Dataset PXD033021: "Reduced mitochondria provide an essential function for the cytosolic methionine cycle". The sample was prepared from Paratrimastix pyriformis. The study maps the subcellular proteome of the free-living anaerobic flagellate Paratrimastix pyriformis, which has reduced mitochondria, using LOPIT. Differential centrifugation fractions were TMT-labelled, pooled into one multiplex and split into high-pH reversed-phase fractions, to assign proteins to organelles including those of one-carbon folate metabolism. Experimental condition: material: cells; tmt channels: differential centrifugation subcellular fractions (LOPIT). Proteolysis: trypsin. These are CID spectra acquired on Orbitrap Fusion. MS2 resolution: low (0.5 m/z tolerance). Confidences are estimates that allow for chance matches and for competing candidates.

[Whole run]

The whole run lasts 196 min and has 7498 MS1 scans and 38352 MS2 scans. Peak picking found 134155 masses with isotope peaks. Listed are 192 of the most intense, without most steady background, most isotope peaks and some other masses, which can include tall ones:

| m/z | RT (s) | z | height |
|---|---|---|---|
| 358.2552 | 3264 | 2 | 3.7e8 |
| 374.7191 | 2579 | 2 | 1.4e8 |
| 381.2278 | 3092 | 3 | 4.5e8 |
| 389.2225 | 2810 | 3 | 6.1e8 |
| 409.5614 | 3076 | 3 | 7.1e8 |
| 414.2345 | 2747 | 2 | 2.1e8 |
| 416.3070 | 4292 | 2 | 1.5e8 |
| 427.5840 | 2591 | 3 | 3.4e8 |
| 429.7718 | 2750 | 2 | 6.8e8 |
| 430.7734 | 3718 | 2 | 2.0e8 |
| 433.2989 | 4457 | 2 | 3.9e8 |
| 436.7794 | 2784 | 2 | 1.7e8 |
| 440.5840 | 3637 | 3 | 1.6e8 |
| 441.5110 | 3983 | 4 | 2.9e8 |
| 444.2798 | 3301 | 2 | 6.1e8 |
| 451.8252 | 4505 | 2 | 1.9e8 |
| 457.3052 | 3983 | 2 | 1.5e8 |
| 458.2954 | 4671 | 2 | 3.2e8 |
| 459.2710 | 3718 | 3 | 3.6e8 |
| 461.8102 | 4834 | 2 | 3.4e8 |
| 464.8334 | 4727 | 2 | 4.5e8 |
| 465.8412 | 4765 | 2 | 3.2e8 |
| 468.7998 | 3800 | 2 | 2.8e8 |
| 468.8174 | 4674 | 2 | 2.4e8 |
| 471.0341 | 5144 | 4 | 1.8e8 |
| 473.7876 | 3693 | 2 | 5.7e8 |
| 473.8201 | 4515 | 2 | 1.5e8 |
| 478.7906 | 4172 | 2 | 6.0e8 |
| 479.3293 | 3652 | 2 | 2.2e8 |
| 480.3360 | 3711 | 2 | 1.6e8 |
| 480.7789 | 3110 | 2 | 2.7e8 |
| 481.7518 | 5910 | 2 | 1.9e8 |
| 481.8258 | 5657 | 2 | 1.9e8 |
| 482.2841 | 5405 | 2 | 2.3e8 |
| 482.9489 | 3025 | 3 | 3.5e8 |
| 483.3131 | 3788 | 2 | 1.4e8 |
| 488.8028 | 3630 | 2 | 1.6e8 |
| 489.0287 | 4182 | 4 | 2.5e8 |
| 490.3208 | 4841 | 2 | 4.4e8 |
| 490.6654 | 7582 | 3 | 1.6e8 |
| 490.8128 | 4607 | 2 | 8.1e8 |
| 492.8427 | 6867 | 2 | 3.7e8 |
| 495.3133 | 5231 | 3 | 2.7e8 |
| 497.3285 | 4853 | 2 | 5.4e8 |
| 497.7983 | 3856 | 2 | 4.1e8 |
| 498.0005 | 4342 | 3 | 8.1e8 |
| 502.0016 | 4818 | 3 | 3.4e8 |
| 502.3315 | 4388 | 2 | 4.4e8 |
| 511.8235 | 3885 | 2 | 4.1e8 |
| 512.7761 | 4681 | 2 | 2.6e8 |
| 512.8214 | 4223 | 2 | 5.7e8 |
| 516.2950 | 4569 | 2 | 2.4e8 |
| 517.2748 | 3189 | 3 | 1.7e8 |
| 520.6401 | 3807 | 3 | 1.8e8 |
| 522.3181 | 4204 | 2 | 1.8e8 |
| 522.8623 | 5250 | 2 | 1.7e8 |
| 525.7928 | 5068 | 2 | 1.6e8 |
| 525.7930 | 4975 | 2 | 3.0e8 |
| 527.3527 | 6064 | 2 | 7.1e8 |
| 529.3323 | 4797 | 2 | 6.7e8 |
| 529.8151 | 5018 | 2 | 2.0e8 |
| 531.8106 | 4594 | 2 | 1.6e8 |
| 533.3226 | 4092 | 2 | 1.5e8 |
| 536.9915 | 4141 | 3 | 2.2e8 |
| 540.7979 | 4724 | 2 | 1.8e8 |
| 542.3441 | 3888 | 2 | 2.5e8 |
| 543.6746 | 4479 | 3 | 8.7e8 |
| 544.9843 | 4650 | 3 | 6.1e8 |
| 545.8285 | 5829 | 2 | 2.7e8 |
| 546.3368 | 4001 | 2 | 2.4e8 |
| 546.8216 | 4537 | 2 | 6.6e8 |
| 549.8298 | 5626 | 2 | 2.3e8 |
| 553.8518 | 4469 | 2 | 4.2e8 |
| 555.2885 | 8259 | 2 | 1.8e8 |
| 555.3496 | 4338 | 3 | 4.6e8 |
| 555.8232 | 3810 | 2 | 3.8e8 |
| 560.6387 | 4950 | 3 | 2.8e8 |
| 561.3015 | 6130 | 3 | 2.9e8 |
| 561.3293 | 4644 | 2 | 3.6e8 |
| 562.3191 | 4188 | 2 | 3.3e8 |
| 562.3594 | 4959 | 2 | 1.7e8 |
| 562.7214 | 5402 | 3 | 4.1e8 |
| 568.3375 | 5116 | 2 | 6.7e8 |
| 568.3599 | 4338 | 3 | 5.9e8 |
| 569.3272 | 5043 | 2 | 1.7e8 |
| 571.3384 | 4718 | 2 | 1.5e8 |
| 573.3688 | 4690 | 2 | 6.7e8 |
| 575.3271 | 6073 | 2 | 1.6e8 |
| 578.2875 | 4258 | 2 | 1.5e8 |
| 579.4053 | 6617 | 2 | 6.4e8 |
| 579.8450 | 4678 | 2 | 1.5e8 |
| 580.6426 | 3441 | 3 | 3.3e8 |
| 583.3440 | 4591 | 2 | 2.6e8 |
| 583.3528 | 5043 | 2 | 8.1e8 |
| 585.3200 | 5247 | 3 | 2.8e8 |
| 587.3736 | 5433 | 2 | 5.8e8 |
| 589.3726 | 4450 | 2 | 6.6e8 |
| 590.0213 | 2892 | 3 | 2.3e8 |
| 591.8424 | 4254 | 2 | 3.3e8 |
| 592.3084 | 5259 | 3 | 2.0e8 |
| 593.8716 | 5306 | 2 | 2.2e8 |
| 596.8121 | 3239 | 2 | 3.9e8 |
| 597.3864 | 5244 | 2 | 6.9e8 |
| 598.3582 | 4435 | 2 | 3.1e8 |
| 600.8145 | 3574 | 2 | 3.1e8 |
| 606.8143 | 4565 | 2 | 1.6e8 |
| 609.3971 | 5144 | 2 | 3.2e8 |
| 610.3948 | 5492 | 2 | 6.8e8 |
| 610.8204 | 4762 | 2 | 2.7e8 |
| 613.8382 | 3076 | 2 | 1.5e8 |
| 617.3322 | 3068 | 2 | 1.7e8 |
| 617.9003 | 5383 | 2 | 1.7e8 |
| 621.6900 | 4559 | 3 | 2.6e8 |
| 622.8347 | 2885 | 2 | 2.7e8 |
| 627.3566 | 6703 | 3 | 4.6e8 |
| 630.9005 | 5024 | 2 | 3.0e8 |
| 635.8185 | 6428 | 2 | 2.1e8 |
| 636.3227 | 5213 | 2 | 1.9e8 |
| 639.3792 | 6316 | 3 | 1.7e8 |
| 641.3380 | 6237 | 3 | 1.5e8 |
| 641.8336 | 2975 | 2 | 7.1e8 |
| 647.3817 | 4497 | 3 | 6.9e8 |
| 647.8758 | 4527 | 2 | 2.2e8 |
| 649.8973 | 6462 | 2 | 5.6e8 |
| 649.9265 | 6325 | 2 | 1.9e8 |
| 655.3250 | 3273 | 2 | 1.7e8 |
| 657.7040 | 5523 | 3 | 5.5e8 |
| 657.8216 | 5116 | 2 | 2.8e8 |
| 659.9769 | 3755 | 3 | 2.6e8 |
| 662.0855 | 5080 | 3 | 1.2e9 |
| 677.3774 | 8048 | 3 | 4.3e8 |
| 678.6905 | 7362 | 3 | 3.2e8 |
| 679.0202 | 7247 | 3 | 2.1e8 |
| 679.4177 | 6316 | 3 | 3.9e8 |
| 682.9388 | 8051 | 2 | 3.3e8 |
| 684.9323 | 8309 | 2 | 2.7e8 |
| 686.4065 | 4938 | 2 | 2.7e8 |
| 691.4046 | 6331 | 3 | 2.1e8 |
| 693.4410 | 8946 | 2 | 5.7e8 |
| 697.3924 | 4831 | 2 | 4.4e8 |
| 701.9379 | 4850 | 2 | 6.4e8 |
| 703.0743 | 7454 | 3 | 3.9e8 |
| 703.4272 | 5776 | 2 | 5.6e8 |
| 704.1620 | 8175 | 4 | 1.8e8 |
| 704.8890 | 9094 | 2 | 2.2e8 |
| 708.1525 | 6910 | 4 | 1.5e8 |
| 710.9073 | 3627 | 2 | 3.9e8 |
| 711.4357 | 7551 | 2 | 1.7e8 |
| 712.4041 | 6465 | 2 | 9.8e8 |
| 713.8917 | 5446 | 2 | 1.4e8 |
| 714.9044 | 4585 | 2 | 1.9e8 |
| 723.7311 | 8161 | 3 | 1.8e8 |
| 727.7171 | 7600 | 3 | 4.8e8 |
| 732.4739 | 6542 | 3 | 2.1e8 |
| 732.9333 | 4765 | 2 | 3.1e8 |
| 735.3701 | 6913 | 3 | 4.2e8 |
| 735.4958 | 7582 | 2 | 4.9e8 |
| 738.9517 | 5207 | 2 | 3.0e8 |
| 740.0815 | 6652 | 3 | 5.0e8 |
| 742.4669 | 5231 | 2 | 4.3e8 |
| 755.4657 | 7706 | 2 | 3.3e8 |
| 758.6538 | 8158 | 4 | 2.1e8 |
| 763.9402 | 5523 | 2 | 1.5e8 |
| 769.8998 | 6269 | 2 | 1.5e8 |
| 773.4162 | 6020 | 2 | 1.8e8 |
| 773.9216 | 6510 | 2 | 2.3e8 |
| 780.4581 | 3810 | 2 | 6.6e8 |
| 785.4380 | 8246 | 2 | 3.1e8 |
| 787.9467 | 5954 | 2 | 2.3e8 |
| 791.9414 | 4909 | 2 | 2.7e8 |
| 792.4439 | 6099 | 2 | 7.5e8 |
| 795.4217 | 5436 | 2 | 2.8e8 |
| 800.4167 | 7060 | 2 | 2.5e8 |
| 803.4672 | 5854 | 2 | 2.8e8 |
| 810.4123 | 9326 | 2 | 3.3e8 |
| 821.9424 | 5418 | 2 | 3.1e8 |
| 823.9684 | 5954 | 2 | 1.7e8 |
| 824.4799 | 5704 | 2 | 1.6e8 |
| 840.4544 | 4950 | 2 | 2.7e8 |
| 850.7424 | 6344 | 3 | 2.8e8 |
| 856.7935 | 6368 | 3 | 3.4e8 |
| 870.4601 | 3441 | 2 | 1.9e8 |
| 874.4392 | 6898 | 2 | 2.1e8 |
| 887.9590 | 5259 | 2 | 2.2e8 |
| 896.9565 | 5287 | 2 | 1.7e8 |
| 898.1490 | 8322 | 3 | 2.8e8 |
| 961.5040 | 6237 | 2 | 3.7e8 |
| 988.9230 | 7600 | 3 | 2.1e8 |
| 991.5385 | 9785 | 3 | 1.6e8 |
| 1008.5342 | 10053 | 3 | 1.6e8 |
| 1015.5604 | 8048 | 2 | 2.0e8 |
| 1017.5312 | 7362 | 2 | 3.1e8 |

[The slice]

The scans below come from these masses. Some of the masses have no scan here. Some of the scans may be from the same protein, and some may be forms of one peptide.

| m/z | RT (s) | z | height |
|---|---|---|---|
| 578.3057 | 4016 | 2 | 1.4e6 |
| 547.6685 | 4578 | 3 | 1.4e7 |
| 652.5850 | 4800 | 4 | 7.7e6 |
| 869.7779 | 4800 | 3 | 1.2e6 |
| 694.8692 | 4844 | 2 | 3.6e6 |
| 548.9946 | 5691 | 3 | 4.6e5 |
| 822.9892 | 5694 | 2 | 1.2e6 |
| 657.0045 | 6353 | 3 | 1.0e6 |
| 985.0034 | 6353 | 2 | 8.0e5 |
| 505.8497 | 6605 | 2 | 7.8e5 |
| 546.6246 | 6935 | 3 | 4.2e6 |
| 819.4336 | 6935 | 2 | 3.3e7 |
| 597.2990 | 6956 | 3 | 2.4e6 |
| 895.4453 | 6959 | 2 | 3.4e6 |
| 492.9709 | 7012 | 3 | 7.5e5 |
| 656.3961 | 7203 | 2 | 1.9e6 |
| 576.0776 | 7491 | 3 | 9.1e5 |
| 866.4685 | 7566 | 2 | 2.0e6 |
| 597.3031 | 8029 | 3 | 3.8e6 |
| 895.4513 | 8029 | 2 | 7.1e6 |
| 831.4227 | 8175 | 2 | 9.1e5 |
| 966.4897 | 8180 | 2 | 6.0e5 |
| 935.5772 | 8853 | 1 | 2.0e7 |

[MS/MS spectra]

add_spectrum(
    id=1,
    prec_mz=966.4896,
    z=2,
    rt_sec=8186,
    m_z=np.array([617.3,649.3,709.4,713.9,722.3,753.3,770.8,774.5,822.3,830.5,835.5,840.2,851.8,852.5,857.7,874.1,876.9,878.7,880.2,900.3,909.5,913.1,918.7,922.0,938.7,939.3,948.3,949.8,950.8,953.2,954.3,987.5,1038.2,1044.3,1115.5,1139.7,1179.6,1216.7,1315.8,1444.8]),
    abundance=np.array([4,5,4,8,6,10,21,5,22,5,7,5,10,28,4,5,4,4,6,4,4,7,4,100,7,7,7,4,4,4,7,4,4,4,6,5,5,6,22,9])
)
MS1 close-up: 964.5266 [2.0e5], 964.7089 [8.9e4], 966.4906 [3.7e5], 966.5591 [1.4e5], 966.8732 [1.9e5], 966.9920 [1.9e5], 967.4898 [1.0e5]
Best hit: [TMT6plex]-GFGYVSFQTVEQAQAA
Match confidence: good
Alternatives: none found
Protein: Nucleolin S homeolog (PAPYR_8034, A0ABQ8UBH7)
Interpreted peaks: 822.3: b6-H2O, 1315.8: b10, 753.3: b5, 1444.8: b11, 1216.7: b9, 1115.5: b8, 1179.6: y11, 617.3: y6, 987.5: b7

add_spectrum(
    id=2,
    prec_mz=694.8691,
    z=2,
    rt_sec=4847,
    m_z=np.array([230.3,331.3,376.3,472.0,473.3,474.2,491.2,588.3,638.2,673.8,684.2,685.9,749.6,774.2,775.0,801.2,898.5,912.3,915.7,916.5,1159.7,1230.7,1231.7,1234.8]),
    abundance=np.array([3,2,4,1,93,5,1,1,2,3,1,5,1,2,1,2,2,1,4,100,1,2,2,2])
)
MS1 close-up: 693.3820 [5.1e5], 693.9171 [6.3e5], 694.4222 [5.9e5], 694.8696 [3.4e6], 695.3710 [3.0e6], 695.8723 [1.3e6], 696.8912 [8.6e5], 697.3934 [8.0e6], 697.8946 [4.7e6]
Best hit: [TMT6plex]-TC[Carbamidomethyl]FYDPK[TMT6plex]
Match confidence: firm
Alternatives: none found
Protein: Uncharacterized protein (PAPYR_2193, A0ABQ8UR17)
Interpreted peaks: 916.5: b5, 473.3: y2, 685.9: precursor-H2O 2+, 474.2: y2 13C, 376.3: y1, 801.2: b4

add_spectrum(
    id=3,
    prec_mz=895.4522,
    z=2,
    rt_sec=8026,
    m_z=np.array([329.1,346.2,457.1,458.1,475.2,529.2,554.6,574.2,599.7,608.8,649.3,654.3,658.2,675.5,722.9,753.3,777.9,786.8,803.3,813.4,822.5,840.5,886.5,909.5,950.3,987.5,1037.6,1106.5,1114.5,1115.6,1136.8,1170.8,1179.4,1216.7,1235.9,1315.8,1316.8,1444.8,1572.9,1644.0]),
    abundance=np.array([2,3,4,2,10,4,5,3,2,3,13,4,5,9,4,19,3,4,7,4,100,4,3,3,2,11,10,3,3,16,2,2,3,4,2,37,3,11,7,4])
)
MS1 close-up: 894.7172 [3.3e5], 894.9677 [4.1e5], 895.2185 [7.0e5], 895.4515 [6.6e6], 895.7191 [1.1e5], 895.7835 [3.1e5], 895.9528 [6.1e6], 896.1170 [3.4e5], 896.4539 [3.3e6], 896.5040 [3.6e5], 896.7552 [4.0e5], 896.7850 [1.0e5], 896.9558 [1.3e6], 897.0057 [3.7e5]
Relative to scan 1, the neutral mass is about 142.07 Da lighter. Shared peaks include scan 1's b5, b7, b8, b9, b10 and b11. Shifted by that mass: scan 1's y6 to 475.2 (y4 here), y11 to 1037.6 (y9 here).
Best hit: [TMT6plex]-GFGYVSFQTVEQAQ
Match confidence: firm
Alternatives: none found
Protein: Nucleolin S homeolog (PAPYR_8034, A0ABQ8UBH7)
Interpreted peaks: 822.5: b6-H2O, 1315.8: b10, 753.3: b5, 1115.6: b8, 1444.8: b11, 987.5: b7, 475.2: y4, 1037.6: y9, 675.5: y6, 1572.9: b12, 803.3: y7, 658.2: y6-NH3, 457.1: y4-H2O, 1216.7: b9, 840.5: b6, 1644.0: b13, 654.3: b4, 886.5: precursor-H2O 2+, 346.2: y3, 1316.8: b10 13C, 574.2: y5, 1136.8: y10, 329.1: y3-NH3

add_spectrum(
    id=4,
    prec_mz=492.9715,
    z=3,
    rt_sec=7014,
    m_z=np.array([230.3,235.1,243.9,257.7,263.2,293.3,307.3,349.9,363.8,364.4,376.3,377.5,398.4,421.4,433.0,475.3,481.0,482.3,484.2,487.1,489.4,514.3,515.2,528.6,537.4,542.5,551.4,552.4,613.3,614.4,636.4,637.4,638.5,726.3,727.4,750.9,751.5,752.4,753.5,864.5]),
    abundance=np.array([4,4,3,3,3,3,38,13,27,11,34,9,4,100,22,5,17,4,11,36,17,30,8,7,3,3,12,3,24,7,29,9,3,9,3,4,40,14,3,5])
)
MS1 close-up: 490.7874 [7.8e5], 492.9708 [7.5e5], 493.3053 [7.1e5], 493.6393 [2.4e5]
Best hit: [TMT6plex]-FHVLN[Deamidated]FLK[TMT6plex]
Match confidence: firm
Alternatives: none found
Protein: Actin binding protein (PAPYR_5280, A0ABQ8UHQ0)
Interpreted peaks: 421.4: b5 2+, 751.5: y4, 307.3: b3 2+, 487.1: precursor-H2O 3+, 376.3: y1, 514.3: b2, 636.4: y3, 363.8: b4 2+, 613.3: b3, 433.0: y5 2+, 489.4: y2, 752.4: y4 13C, 637.4: y3 13C, 726.3: b4, 515.2: b2 13C, 614.4: b3 13C, 864.5: y5, 482.3: y6 2+, 727.4: b4 13C, 257.7: b2 2+

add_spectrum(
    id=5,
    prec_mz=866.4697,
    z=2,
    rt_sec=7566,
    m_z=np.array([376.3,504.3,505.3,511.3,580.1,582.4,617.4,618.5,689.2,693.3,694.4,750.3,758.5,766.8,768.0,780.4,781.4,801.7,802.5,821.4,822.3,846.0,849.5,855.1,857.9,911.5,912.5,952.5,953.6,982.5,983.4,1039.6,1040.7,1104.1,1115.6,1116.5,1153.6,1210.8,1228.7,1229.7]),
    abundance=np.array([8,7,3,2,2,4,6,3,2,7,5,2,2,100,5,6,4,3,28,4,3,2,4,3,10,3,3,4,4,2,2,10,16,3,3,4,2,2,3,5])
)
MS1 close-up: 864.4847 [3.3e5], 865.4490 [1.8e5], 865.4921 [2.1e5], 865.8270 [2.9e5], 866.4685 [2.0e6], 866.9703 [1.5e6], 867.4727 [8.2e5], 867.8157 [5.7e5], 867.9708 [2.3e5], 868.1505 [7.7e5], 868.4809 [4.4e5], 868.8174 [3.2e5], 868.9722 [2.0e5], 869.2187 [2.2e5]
Best hit: [Acetyl]-SAPPQGLGAMYLQK[TMT6plex]
Match confidence: firm
Alternatives: none found
Protein: Uncharacterized protein (PAPYR_5058, A0ABQ8UKQ4)
Interpreted peaks: 766.8: y12 2+, 1039.6: y7, 376.3: y1, 693.3: b7, 504.3: y2, 617.4: y3, 780.4: y4, 952.5: b10, 821.4: b9, 911.5: y5, 1115.6: b11, 618.5: y3 13C, 1228.7: b12, 750.3: b8, 982.5: y6

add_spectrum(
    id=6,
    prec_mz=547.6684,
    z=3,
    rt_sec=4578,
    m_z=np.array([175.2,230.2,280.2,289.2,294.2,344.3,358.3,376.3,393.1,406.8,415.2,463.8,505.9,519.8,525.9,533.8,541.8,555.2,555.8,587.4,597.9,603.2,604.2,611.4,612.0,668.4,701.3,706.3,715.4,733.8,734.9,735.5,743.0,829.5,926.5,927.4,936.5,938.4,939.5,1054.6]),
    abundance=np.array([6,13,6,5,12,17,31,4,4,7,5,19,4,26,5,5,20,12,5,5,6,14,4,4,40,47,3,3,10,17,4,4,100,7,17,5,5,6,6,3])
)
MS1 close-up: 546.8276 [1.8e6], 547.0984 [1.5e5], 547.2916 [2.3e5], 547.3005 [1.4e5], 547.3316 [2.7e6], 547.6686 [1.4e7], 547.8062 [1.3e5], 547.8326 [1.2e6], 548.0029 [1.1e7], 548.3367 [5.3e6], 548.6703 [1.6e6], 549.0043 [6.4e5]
Best hit: [TMT6plex]-K[TMT6plex]QPPEAILMR
Match confidence: firm
Alternatives: none found
Protein: Actin binding protein (PAPYR_5280, A0ABQ8UHQ0)
Interpreted peaks: 668.4: b8 2+, 612.0: b7 2+, 358.3: b2 2+, 519.8: b5 2+, 541.8: precursor-H2O 3+, 463.8: y8 2+, 926.5: y8, 733.8: b9 2+, 603.2: y5, 294.2: b1 2+, 555.2: b6 2+, 715.4: b2, 829.5: y7, 175.2: y1, 927.4: y8 13C, 587.4: b1, 415.2: y7 2+, 604.2: y5 13C, 1054.6: y9

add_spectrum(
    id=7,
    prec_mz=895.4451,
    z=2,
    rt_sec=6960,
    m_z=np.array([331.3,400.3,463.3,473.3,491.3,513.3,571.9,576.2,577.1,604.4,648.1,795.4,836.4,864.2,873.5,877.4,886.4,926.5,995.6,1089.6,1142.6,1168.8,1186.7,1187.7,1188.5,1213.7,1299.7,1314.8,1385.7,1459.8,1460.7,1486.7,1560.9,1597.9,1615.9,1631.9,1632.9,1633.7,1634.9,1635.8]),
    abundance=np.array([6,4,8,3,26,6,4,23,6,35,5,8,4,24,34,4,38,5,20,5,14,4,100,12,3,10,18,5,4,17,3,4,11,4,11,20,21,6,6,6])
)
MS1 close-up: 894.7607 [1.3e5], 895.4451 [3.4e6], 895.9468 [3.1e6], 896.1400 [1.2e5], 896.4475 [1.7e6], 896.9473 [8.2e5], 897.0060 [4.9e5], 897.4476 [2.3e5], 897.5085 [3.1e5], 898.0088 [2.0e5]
Best hit: [TMT6plex]-TC[Carbamidomethyl]LPYMFATATER
Match confidence: firm
Alternatives: none found
Protein: FZ domain-containing protein (PAPYR_4304, A0ABQ8UK36)
Interpreted peaks: 1186.7: y10, 886.4: precursor-H2O 2+, 604.4: b3, 491.3: b2, 864.2: b5, 576.2: a3, 995.6: b6, 1299.7: y11, 1459.8: y12, 1142.6: b7, 1187.7: y10 13C, 1615.9: b12, 1213.7: b8, 463.3: a2, 795.4: y7, 331.3: b1, 1314.8: b9, 926.5: y8, 1089.6: y9, 836.4: a5, 1486.7: b11, 1597.9: b12-H2O, 1168.8: y10-H2O, 1385.7: b10, 1460.7: y12 13C, 473.3: b2-H2O

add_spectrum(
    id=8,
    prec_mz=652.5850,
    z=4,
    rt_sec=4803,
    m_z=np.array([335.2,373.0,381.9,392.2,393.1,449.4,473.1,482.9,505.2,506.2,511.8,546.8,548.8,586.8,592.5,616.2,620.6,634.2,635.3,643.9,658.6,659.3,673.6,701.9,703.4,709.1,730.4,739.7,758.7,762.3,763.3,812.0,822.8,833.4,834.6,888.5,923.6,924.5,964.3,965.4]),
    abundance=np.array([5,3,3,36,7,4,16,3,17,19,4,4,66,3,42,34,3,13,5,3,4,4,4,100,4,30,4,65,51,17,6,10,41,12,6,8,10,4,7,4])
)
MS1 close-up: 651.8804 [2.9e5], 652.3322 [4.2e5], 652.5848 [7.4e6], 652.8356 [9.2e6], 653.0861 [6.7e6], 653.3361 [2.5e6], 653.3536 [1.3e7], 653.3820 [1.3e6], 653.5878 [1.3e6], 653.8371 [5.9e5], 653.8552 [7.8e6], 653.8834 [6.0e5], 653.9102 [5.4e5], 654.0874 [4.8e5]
Best hit: [TMT6plex]-K[TMT6plex]HENTNYAVQMAQELGC[Carbamidomethyl]R
Match confidence: firm
Alternatives: none found
Protein: Actin binding protein (PAPYR_5280, A0ABQ8UHQ0)
Interpreted peaks: 701.9: b14 3+, 548.8: b10 3+, 739.7: b15 3+, 758.7: b9 2+ or b16 3+, 822.8: b10 2+, 392.2: y3, 616.2: b12 3+, 709.1: b8 2+, 506.2: b9 3+, 505.2: y4, 762.3: y6, 634.2: y5, 833.4: y7, 923.6: b12 2+, 812.0: y14-H2O 2+ or b17 3+, 393.1: y3 13C, 964.3: y8, 763.3: y6 13C, 635.3: y5 13C, 335.2: y2, 546.8: y9 2+, 965.4: y8 13C, 482.9: y8 2+

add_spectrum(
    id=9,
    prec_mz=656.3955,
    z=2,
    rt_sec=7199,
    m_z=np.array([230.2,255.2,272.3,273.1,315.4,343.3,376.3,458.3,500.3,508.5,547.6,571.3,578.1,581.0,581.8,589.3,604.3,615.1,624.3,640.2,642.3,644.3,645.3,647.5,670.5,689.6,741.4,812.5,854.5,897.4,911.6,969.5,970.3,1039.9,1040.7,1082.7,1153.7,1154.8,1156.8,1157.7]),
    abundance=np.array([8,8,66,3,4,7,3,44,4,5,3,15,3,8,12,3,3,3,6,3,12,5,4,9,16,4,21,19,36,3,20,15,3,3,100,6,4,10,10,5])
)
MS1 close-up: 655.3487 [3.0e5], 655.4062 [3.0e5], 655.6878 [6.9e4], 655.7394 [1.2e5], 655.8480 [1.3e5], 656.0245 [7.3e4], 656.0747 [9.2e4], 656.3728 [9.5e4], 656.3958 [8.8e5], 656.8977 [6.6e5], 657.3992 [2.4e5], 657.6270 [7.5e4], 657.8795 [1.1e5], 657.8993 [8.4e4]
Best hit: [TMT6plex]-LDLVAAVEPR
Match confidence: firm
Alternatives: none found
Protein: Actin binding protein (PAPYR_5280, A0ABQ8UHQ0)
Interpreted peaks: 1040.7: b8, 272.3: y2, 458.3: b2, 854.5: y8, 741.4: y7, 911.6: b7, 812.5: b6, 670.5: b4, 969.5: y9, 571.3: y5 or b3, 642.3: y6, 647.5: precursor-H2O 2+, 255.2: y2-NH3, 343.3: b1, 624.3: y6-H2O, 315.4: a1, 500.3: y4, 970.3: y9 13C

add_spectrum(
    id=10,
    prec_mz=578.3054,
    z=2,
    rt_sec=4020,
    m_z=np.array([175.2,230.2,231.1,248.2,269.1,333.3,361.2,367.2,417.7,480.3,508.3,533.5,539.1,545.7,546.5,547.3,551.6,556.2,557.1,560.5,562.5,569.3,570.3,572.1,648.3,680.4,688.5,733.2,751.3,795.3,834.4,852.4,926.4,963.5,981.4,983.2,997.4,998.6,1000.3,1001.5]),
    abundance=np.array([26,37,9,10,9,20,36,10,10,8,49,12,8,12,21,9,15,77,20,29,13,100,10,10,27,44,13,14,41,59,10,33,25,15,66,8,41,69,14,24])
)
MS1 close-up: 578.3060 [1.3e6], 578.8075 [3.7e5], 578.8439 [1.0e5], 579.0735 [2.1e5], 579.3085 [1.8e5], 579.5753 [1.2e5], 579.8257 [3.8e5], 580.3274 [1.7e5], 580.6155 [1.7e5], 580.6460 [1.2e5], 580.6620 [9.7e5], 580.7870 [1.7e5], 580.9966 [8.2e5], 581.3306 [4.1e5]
Against scan 7, this peptide measures about 634.28 Da lighter. The peaks in common include that scan's y7. Shifted by that mass: scan 7's b6 to 361.2 (b1 here), b7 to 508.3 (b2 here), b9 to 680.4 (b4 here), b10 to 751.3 (b5 here), b11 to 852.4 (b6 here).
Best hit: [TMT6plex]-MFATATER
Match confidence: firm
Alternatives: none found
Protein: FZ domain-containing protein (PAPYR_4304, A0ABQ8UK36)
Interpreted peaks: 569.3: precursor-H2O 2+, 981.4: b7, 795.3: y7, 508.3: b2, 680.4: b4, 751.3: b5, 361.2: b1, 852.4: b6, 648.3: y6, 175.2: y1, 333.3: a1, 963.5: b7-H2O, 834.4: b6-H2O, 480.3: a2

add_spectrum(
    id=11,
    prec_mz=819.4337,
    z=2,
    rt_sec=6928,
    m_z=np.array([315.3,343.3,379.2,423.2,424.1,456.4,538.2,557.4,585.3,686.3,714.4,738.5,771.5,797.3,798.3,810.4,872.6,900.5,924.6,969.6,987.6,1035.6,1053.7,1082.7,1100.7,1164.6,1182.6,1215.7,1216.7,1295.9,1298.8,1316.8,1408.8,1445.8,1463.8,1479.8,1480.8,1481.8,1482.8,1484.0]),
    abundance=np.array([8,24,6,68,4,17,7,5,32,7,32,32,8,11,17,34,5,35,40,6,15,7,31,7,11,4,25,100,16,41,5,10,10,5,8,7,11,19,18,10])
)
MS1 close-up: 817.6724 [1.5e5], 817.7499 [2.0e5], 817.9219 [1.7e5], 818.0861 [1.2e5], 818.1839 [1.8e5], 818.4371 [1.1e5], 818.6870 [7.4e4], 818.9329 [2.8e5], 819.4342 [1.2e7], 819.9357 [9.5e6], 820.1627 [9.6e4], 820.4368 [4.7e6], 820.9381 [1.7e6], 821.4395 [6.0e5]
Best hit: [TMT6plex]-LLEEGESLDTFR
Match confidence: firm
Alternatives: none found
Protein: Actin binding protein (PAPYR_5280, A0ABQ8UHQ0)
Interpreted peaks: 1215.7: b9, 423.2: y3, 1295.9: y11, 924.6: y8, 900.5: b6, 810.4: precursor-H2O 2+, 585.3: b3, 738.5: y6, 714.4: b4, 1053.7: y9, 1182.6: y10, 343.3: b1, 456.4: b2, 1216.7: b9 13C, 987.6: b7, 1100.7: b8, 1316.8: b10, 771.5: b5, 315.3: a1, 1463.8: b11, 538.2: y4, 1082.7: b8-H2O, 1035.6: y9-H2O, 969.6: b7-H2O, 872.6: a6, 1298.8: b10-H2O, 1445.8: b11-H2O, 557.4: a3, 1164.6: y10-H2O, 424.1: y3 13C

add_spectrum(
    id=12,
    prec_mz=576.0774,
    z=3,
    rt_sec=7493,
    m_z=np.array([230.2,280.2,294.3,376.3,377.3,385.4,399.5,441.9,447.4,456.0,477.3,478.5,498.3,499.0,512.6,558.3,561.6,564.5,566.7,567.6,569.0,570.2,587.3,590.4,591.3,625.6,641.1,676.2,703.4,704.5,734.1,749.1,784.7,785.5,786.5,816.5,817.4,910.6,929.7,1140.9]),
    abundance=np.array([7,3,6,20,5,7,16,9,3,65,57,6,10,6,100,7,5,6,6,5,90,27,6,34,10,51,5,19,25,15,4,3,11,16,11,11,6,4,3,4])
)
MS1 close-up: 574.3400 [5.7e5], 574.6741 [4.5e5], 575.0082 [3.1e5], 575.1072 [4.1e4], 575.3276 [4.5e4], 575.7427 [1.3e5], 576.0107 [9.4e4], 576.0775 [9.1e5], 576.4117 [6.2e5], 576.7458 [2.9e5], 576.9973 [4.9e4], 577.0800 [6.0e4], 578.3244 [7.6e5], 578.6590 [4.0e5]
Best hit: [TMT6plex]-K[TMT6plex]PLLILLTK[TMT6plex]
Match confidence: firm
Alternatives: none found
Protein: ADP-ribosylation factor-like protein 16 (PAPYR_2776, A0ABQ8UP31)
Interpreted peaks: 512.6: b5 2+, 569.0: b6 2+, 456.0: b4 2+, 477.3: y2, 625.6: b7 2+, 590.4: y3, 703.4: y4, 376.3: y1, 676.2: b8 2+, 399.5: b3 2+, 704.5: y4 13C, 816.5: y5, 591.3: y3 13C, 478.5: y2 13C, 587.3: b1, 817.4: y5 13C, 294.3: b1 2+, 561.6: y8-H2O 2+, 377.3: y1 13C, 910.6: b4, 929.7: y6

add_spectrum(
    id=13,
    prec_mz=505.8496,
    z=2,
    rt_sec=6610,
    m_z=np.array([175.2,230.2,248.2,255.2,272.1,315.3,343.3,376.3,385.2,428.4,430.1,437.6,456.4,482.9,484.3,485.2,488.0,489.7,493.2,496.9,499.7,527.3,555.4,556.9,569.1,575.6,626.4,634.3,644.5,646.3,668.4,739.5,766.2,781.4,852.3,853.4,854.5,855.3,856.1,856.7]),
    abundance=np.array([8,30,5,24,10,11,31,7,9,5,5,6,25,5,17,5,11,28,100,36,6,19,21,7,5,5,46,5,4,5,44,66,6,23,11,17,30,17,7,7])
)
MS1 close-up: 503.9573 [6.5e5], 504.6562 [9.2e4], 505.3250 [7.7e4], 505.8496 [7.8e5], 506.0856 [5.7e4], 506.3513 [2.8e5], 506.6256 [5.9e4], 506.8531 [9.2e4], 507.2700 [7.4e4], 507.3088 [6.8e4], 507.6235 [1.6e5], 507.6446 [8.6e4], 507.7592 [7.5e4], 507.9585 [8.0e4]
Best hit: [TMT6plex]-LVLALPR
Match confidence: fair
Alternatives: [TMT6plex]-IVLAIPR [speculative]
Leucine and isoleucine cannot be told apart here.
Protein: Uncharacterized protein (PAPYR_3380, A0ABQ8UUF4)
Interpreted peaks (best match): 739.5: b5, 626.4: b4, 668.4: y6, 496.9: precursor-H2O 2+, 343.3: b1, 456.4: y4, 255.2: y2-NH3, 555.4: b3, 527.3: a3, 315.3: a1, 272.1: y2, 385.2: y3, 175.2: y1

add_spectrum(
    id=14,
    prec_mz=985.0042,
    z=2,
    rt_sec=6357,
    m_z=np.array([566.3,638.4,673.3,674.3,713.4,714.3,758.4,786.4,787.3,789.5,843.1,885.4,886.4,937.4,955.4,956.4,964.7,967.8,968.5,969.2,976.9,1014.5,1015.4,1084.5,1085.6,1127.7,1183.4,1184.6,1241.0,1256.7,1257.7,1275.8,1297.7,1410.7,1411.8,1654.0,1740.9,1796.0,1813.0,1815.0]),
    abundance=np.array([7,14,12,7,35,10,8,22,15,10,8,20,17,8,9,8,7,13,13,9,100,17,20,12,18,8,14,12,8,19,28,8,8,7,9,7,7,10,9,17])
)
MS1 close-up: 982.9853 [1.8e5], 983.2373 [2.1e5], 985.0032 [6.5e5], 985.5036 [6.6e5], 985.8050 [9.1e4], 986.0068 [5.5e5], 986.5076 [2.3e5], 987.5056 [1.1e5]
Best hit: [TMT6plex]-SNQNLVELEFYNNR
Match confidence: firm
Alternatives: none found
Protein: Uncharacterized protein (PAPYR_5058, A0ABQ8UKQ4)
Interpreted peaks: 976.9: precursor-NH3 2+, 713.4: y5, 786.4: b5, 885.4: b6, 1256.7: b9, 1014.5: b7, 1183.4: y9, 1184.6: y9 13C, 1084.5: y8, 673.3: b4, 714.3: y5 13C, 955.4: y7, 1127.7: b8, 758.4: a5, 937.4: y7-H2O, 1410.7: y11, 566.3: y4

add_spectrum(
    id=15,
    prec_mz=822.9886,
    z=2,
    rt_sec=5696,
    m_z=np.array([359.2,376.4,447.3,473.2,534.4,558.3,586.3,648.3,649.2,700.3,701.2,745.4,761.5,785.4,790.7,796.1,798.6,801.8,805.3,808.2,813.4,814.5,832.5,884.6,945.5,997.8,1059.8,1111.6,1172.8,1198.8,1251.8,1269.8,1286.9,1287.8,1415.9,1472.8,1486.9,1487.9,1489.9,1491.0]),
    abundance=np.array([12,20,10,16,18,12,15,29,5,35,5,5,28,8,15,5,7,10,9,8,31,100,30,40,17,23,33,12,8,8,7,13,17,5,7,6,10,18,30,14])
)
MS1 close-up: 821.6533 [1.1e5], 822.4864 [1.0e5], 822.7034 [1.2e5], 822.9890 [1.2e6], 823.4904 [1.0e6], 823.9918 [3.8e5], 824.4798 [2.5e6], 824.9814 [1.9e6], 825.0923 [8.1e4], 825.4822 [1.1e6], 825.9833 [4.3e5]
Best hit: [TMT6plex]-ENLNLALNSAK[TMT6plex]
Match confidence: firm
Alternatives: none found
Protein: Actin binding protein (PAPYR_5280, A0ABQ8UHQ0)
Interpreted peaks: 884.6: b6, 700.3: b4, 1059.8: y8, 813.4: b5, 832.5: y6, 648.3: y4, 761.5: y5, 997.8: b7, 376.4: y1, 534.4: y3, 945.5: y7, 1286.9: y10, 473.2: b2, 586.3: b3, 1269.8: b10, 558.3: a3, 1111.6: b8, 359.2: b1, 447.3: y2, 1172.8: y9, 785.4: a5, 1198.8: b9, 1251.8: b10-H2O, 701.2: b4 13C, 649.2: y4 13C, 1287.8: y10 13C

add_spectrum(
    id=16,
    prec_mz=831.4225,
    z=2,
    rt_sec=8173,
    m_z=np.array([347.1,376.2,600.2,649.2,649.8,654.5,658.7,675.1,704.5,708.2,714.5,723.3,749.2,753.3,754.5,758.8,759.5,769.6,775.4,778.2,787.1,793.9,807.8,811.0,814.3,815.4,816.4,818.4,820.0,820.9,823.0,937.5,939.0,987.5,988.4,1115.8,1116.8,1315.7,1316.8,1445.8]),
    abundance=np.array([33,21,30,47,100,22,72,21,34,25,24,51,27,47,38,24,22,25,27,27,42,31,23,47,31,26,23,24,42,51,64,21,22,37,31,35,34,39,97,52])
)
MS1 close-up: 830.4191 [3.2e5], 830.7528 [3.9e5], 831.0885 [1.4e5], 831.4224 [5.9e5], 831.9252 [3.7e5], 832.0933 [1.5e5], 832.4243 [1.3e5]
Relative to scan 3, this peptide measures about 128.06 Da lighter. Recurring here: scan 3's b4, b5, b7, b8 and b10. Shifted by that mass: that scan's y4 to 347.1 (y3 here), y7 to 675.1 (y6 here).
Best hit: [TMT6plex]-GFGYVSFQTVEQA
Match confidence: fair
Alternatives: none found
Protein: Nucleolin S homeolog (PAPYR_8034, A0ABQ8UBH7), if the peptide is right
Interpreted peaks: 753.3: b5, 1315.7: b10, 987.5: b7, 1115.8: b8, 347.1: y3, 654.5: b4, 675.1: y6

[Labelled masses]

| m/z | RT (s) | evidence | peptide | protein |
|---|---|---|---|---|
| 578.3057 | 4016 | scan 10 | [TMT6plex]-MFATATER | FZ domain-containing protein (A0ABQ8UK36) |
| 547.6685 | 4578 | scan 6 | [TMT6plex]-K[TMT6plex]QPPEAILMR | Actin binding protein (A0ABQ8UHQ0) |
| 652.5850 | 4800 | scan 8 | [TMT6plex]-K[TMT6plex]HENTNYAVQMAQELGC[Carbamidomethyl]R | Actin binding protein (A0ABQ8UHQ0) |
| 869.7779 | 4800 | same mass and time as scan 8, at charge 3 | [TMT6plex]-K[TMT6plex]HENTNYAVQMAQELGC[Carbamidomethyl]R | Actin binding protein (A0ABQ8UHQ0) |
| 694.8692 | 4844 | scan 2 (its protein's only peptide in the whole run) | [TMT6plex]-TC[Carbamidomethyl]FYDPK[TMT6plex] | Uncharacterized protein (A0ABQ8UR17) (rests on one peptide) |
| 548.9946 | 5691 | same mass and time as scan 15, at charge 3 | [TMT6plex]-ENLNLALNSAK[TMT6plex] | Actin binding protein (A0ABQ8UHQ0) |
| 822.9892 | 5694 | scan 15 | [TMT6plex]-ENLNLALNSAK[TMT6plex] | Actin binding protein (A0ABQ8UHQ0) |
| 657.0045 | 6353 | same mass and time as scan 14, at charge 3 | [TMT6plex]-SNQNLVELEFYNNR | Uncharacterized protein (A0ABQ8UKQ4) |
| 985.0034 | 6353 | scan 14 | [TMT6plex]-SNQNLVELEFYNNR | Uncharacterized protein (A0ABQ8UKQ4) |
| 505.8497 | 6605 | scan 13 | [TMT6plex]-LVLALPR (I or L uncertain) | Uncharacterized protein (A0ABQ8UUF4) |
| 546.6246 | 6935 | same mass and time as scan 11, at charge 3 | [TMT6plex]-LLEEGESLDTFR | Actin binding protein (A0ABQ8UHQ0) |
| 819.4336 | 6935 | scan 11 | [TMT6plex]-LLEEGESLDTFR | Actin binding protein (A0ABQ8UHQ0) |
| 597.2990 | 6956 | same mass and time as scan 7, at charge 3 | [TMT6plex]-TC[Carbamidomethyl]LPYMFATATER | FZ domain-containing protein (A0ABQ8UK36) |
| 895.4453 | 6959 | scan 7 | [TMT6plex]-TC[Carbamidomethyl]LPYMFATATER | FZ domain-containing protein (A0ABQ8UK36) |
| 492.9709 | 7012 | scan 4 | [TMT6plex]-FHVLN[Deamidated]FLK[TMT6plex] | Actin binding protein (A0ABQ8UHQ0) |
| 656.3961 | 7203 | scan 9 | [TMT6plex]-LDLVAAVEPR | Actin binding protein (A0ABQ8UHQ0) |
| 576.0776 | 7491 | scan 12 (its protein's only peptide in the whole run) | [TMT6plex]-K[TMT6plex]PLLILLTK[TMT6plex] | ADP-ribosylation factor-like protein 16 (A0ABQ8UP31) (rests on one peptide) |
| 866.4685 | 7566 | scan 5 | [Acetyl]-SAPPQGLGAMYLQK[TMT6plex] | Uncharacterized protein (A0ABQ8UKQ4) |
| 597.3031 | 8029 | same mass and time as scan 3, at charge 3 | [TMT6plex]-GFGYVSFQTVEQAQ | Nucleolin S homeolog (A0ABQ8UBH7) |
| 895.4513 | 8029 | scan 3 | [TMT6plex]-GFGYVSFQTVEQAQ | Nucleolin S homeolog (A0ABQ8UBH7) |
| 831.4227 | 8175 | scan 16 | [TMT6plex]-GFGYVSFQTVEQA (uncertain) | Nucleolin S homeolog (A0ABQ8UBH7), if the peptide is right |
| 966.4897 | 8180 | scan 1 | [TMT6plex]-GFGYVSFQTVEQAQAA | Nucleolin S homeolog (A0ABQ8UBH7) |
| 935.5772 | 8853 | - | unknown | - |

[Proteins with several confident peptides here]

- Scans 1 and 3: 2 peptides of Nucleolin S homeolog (PAPYR_8034, A0ABQ8UBH7). These scans cover residues 498-513 of its 562 residues. Scan 16 may belong here too.
- Scans 4, 6, 8, 9, 11 and 15: 6 peptides of Actin binding protein (PAPYR_5280, A0ABQ8UHQ0). These scans cover residues 99-109, 158-179, 358-375, 402-409 and 458-467 of its 532 residues.
- Scans 5 and 14: 2 peptides of Uncharacterized protein (PAPYR_5058, A0ABQ8UKQ4). These scans cover residues 2-15 and 117-130 of its 151 residues.
- Scans 7 and 10: 2 peptides of FZ domain-containing protein (PAPYR_4304, A0ABQ8UK36). These scans cover residues 42-54 of its 169 residues.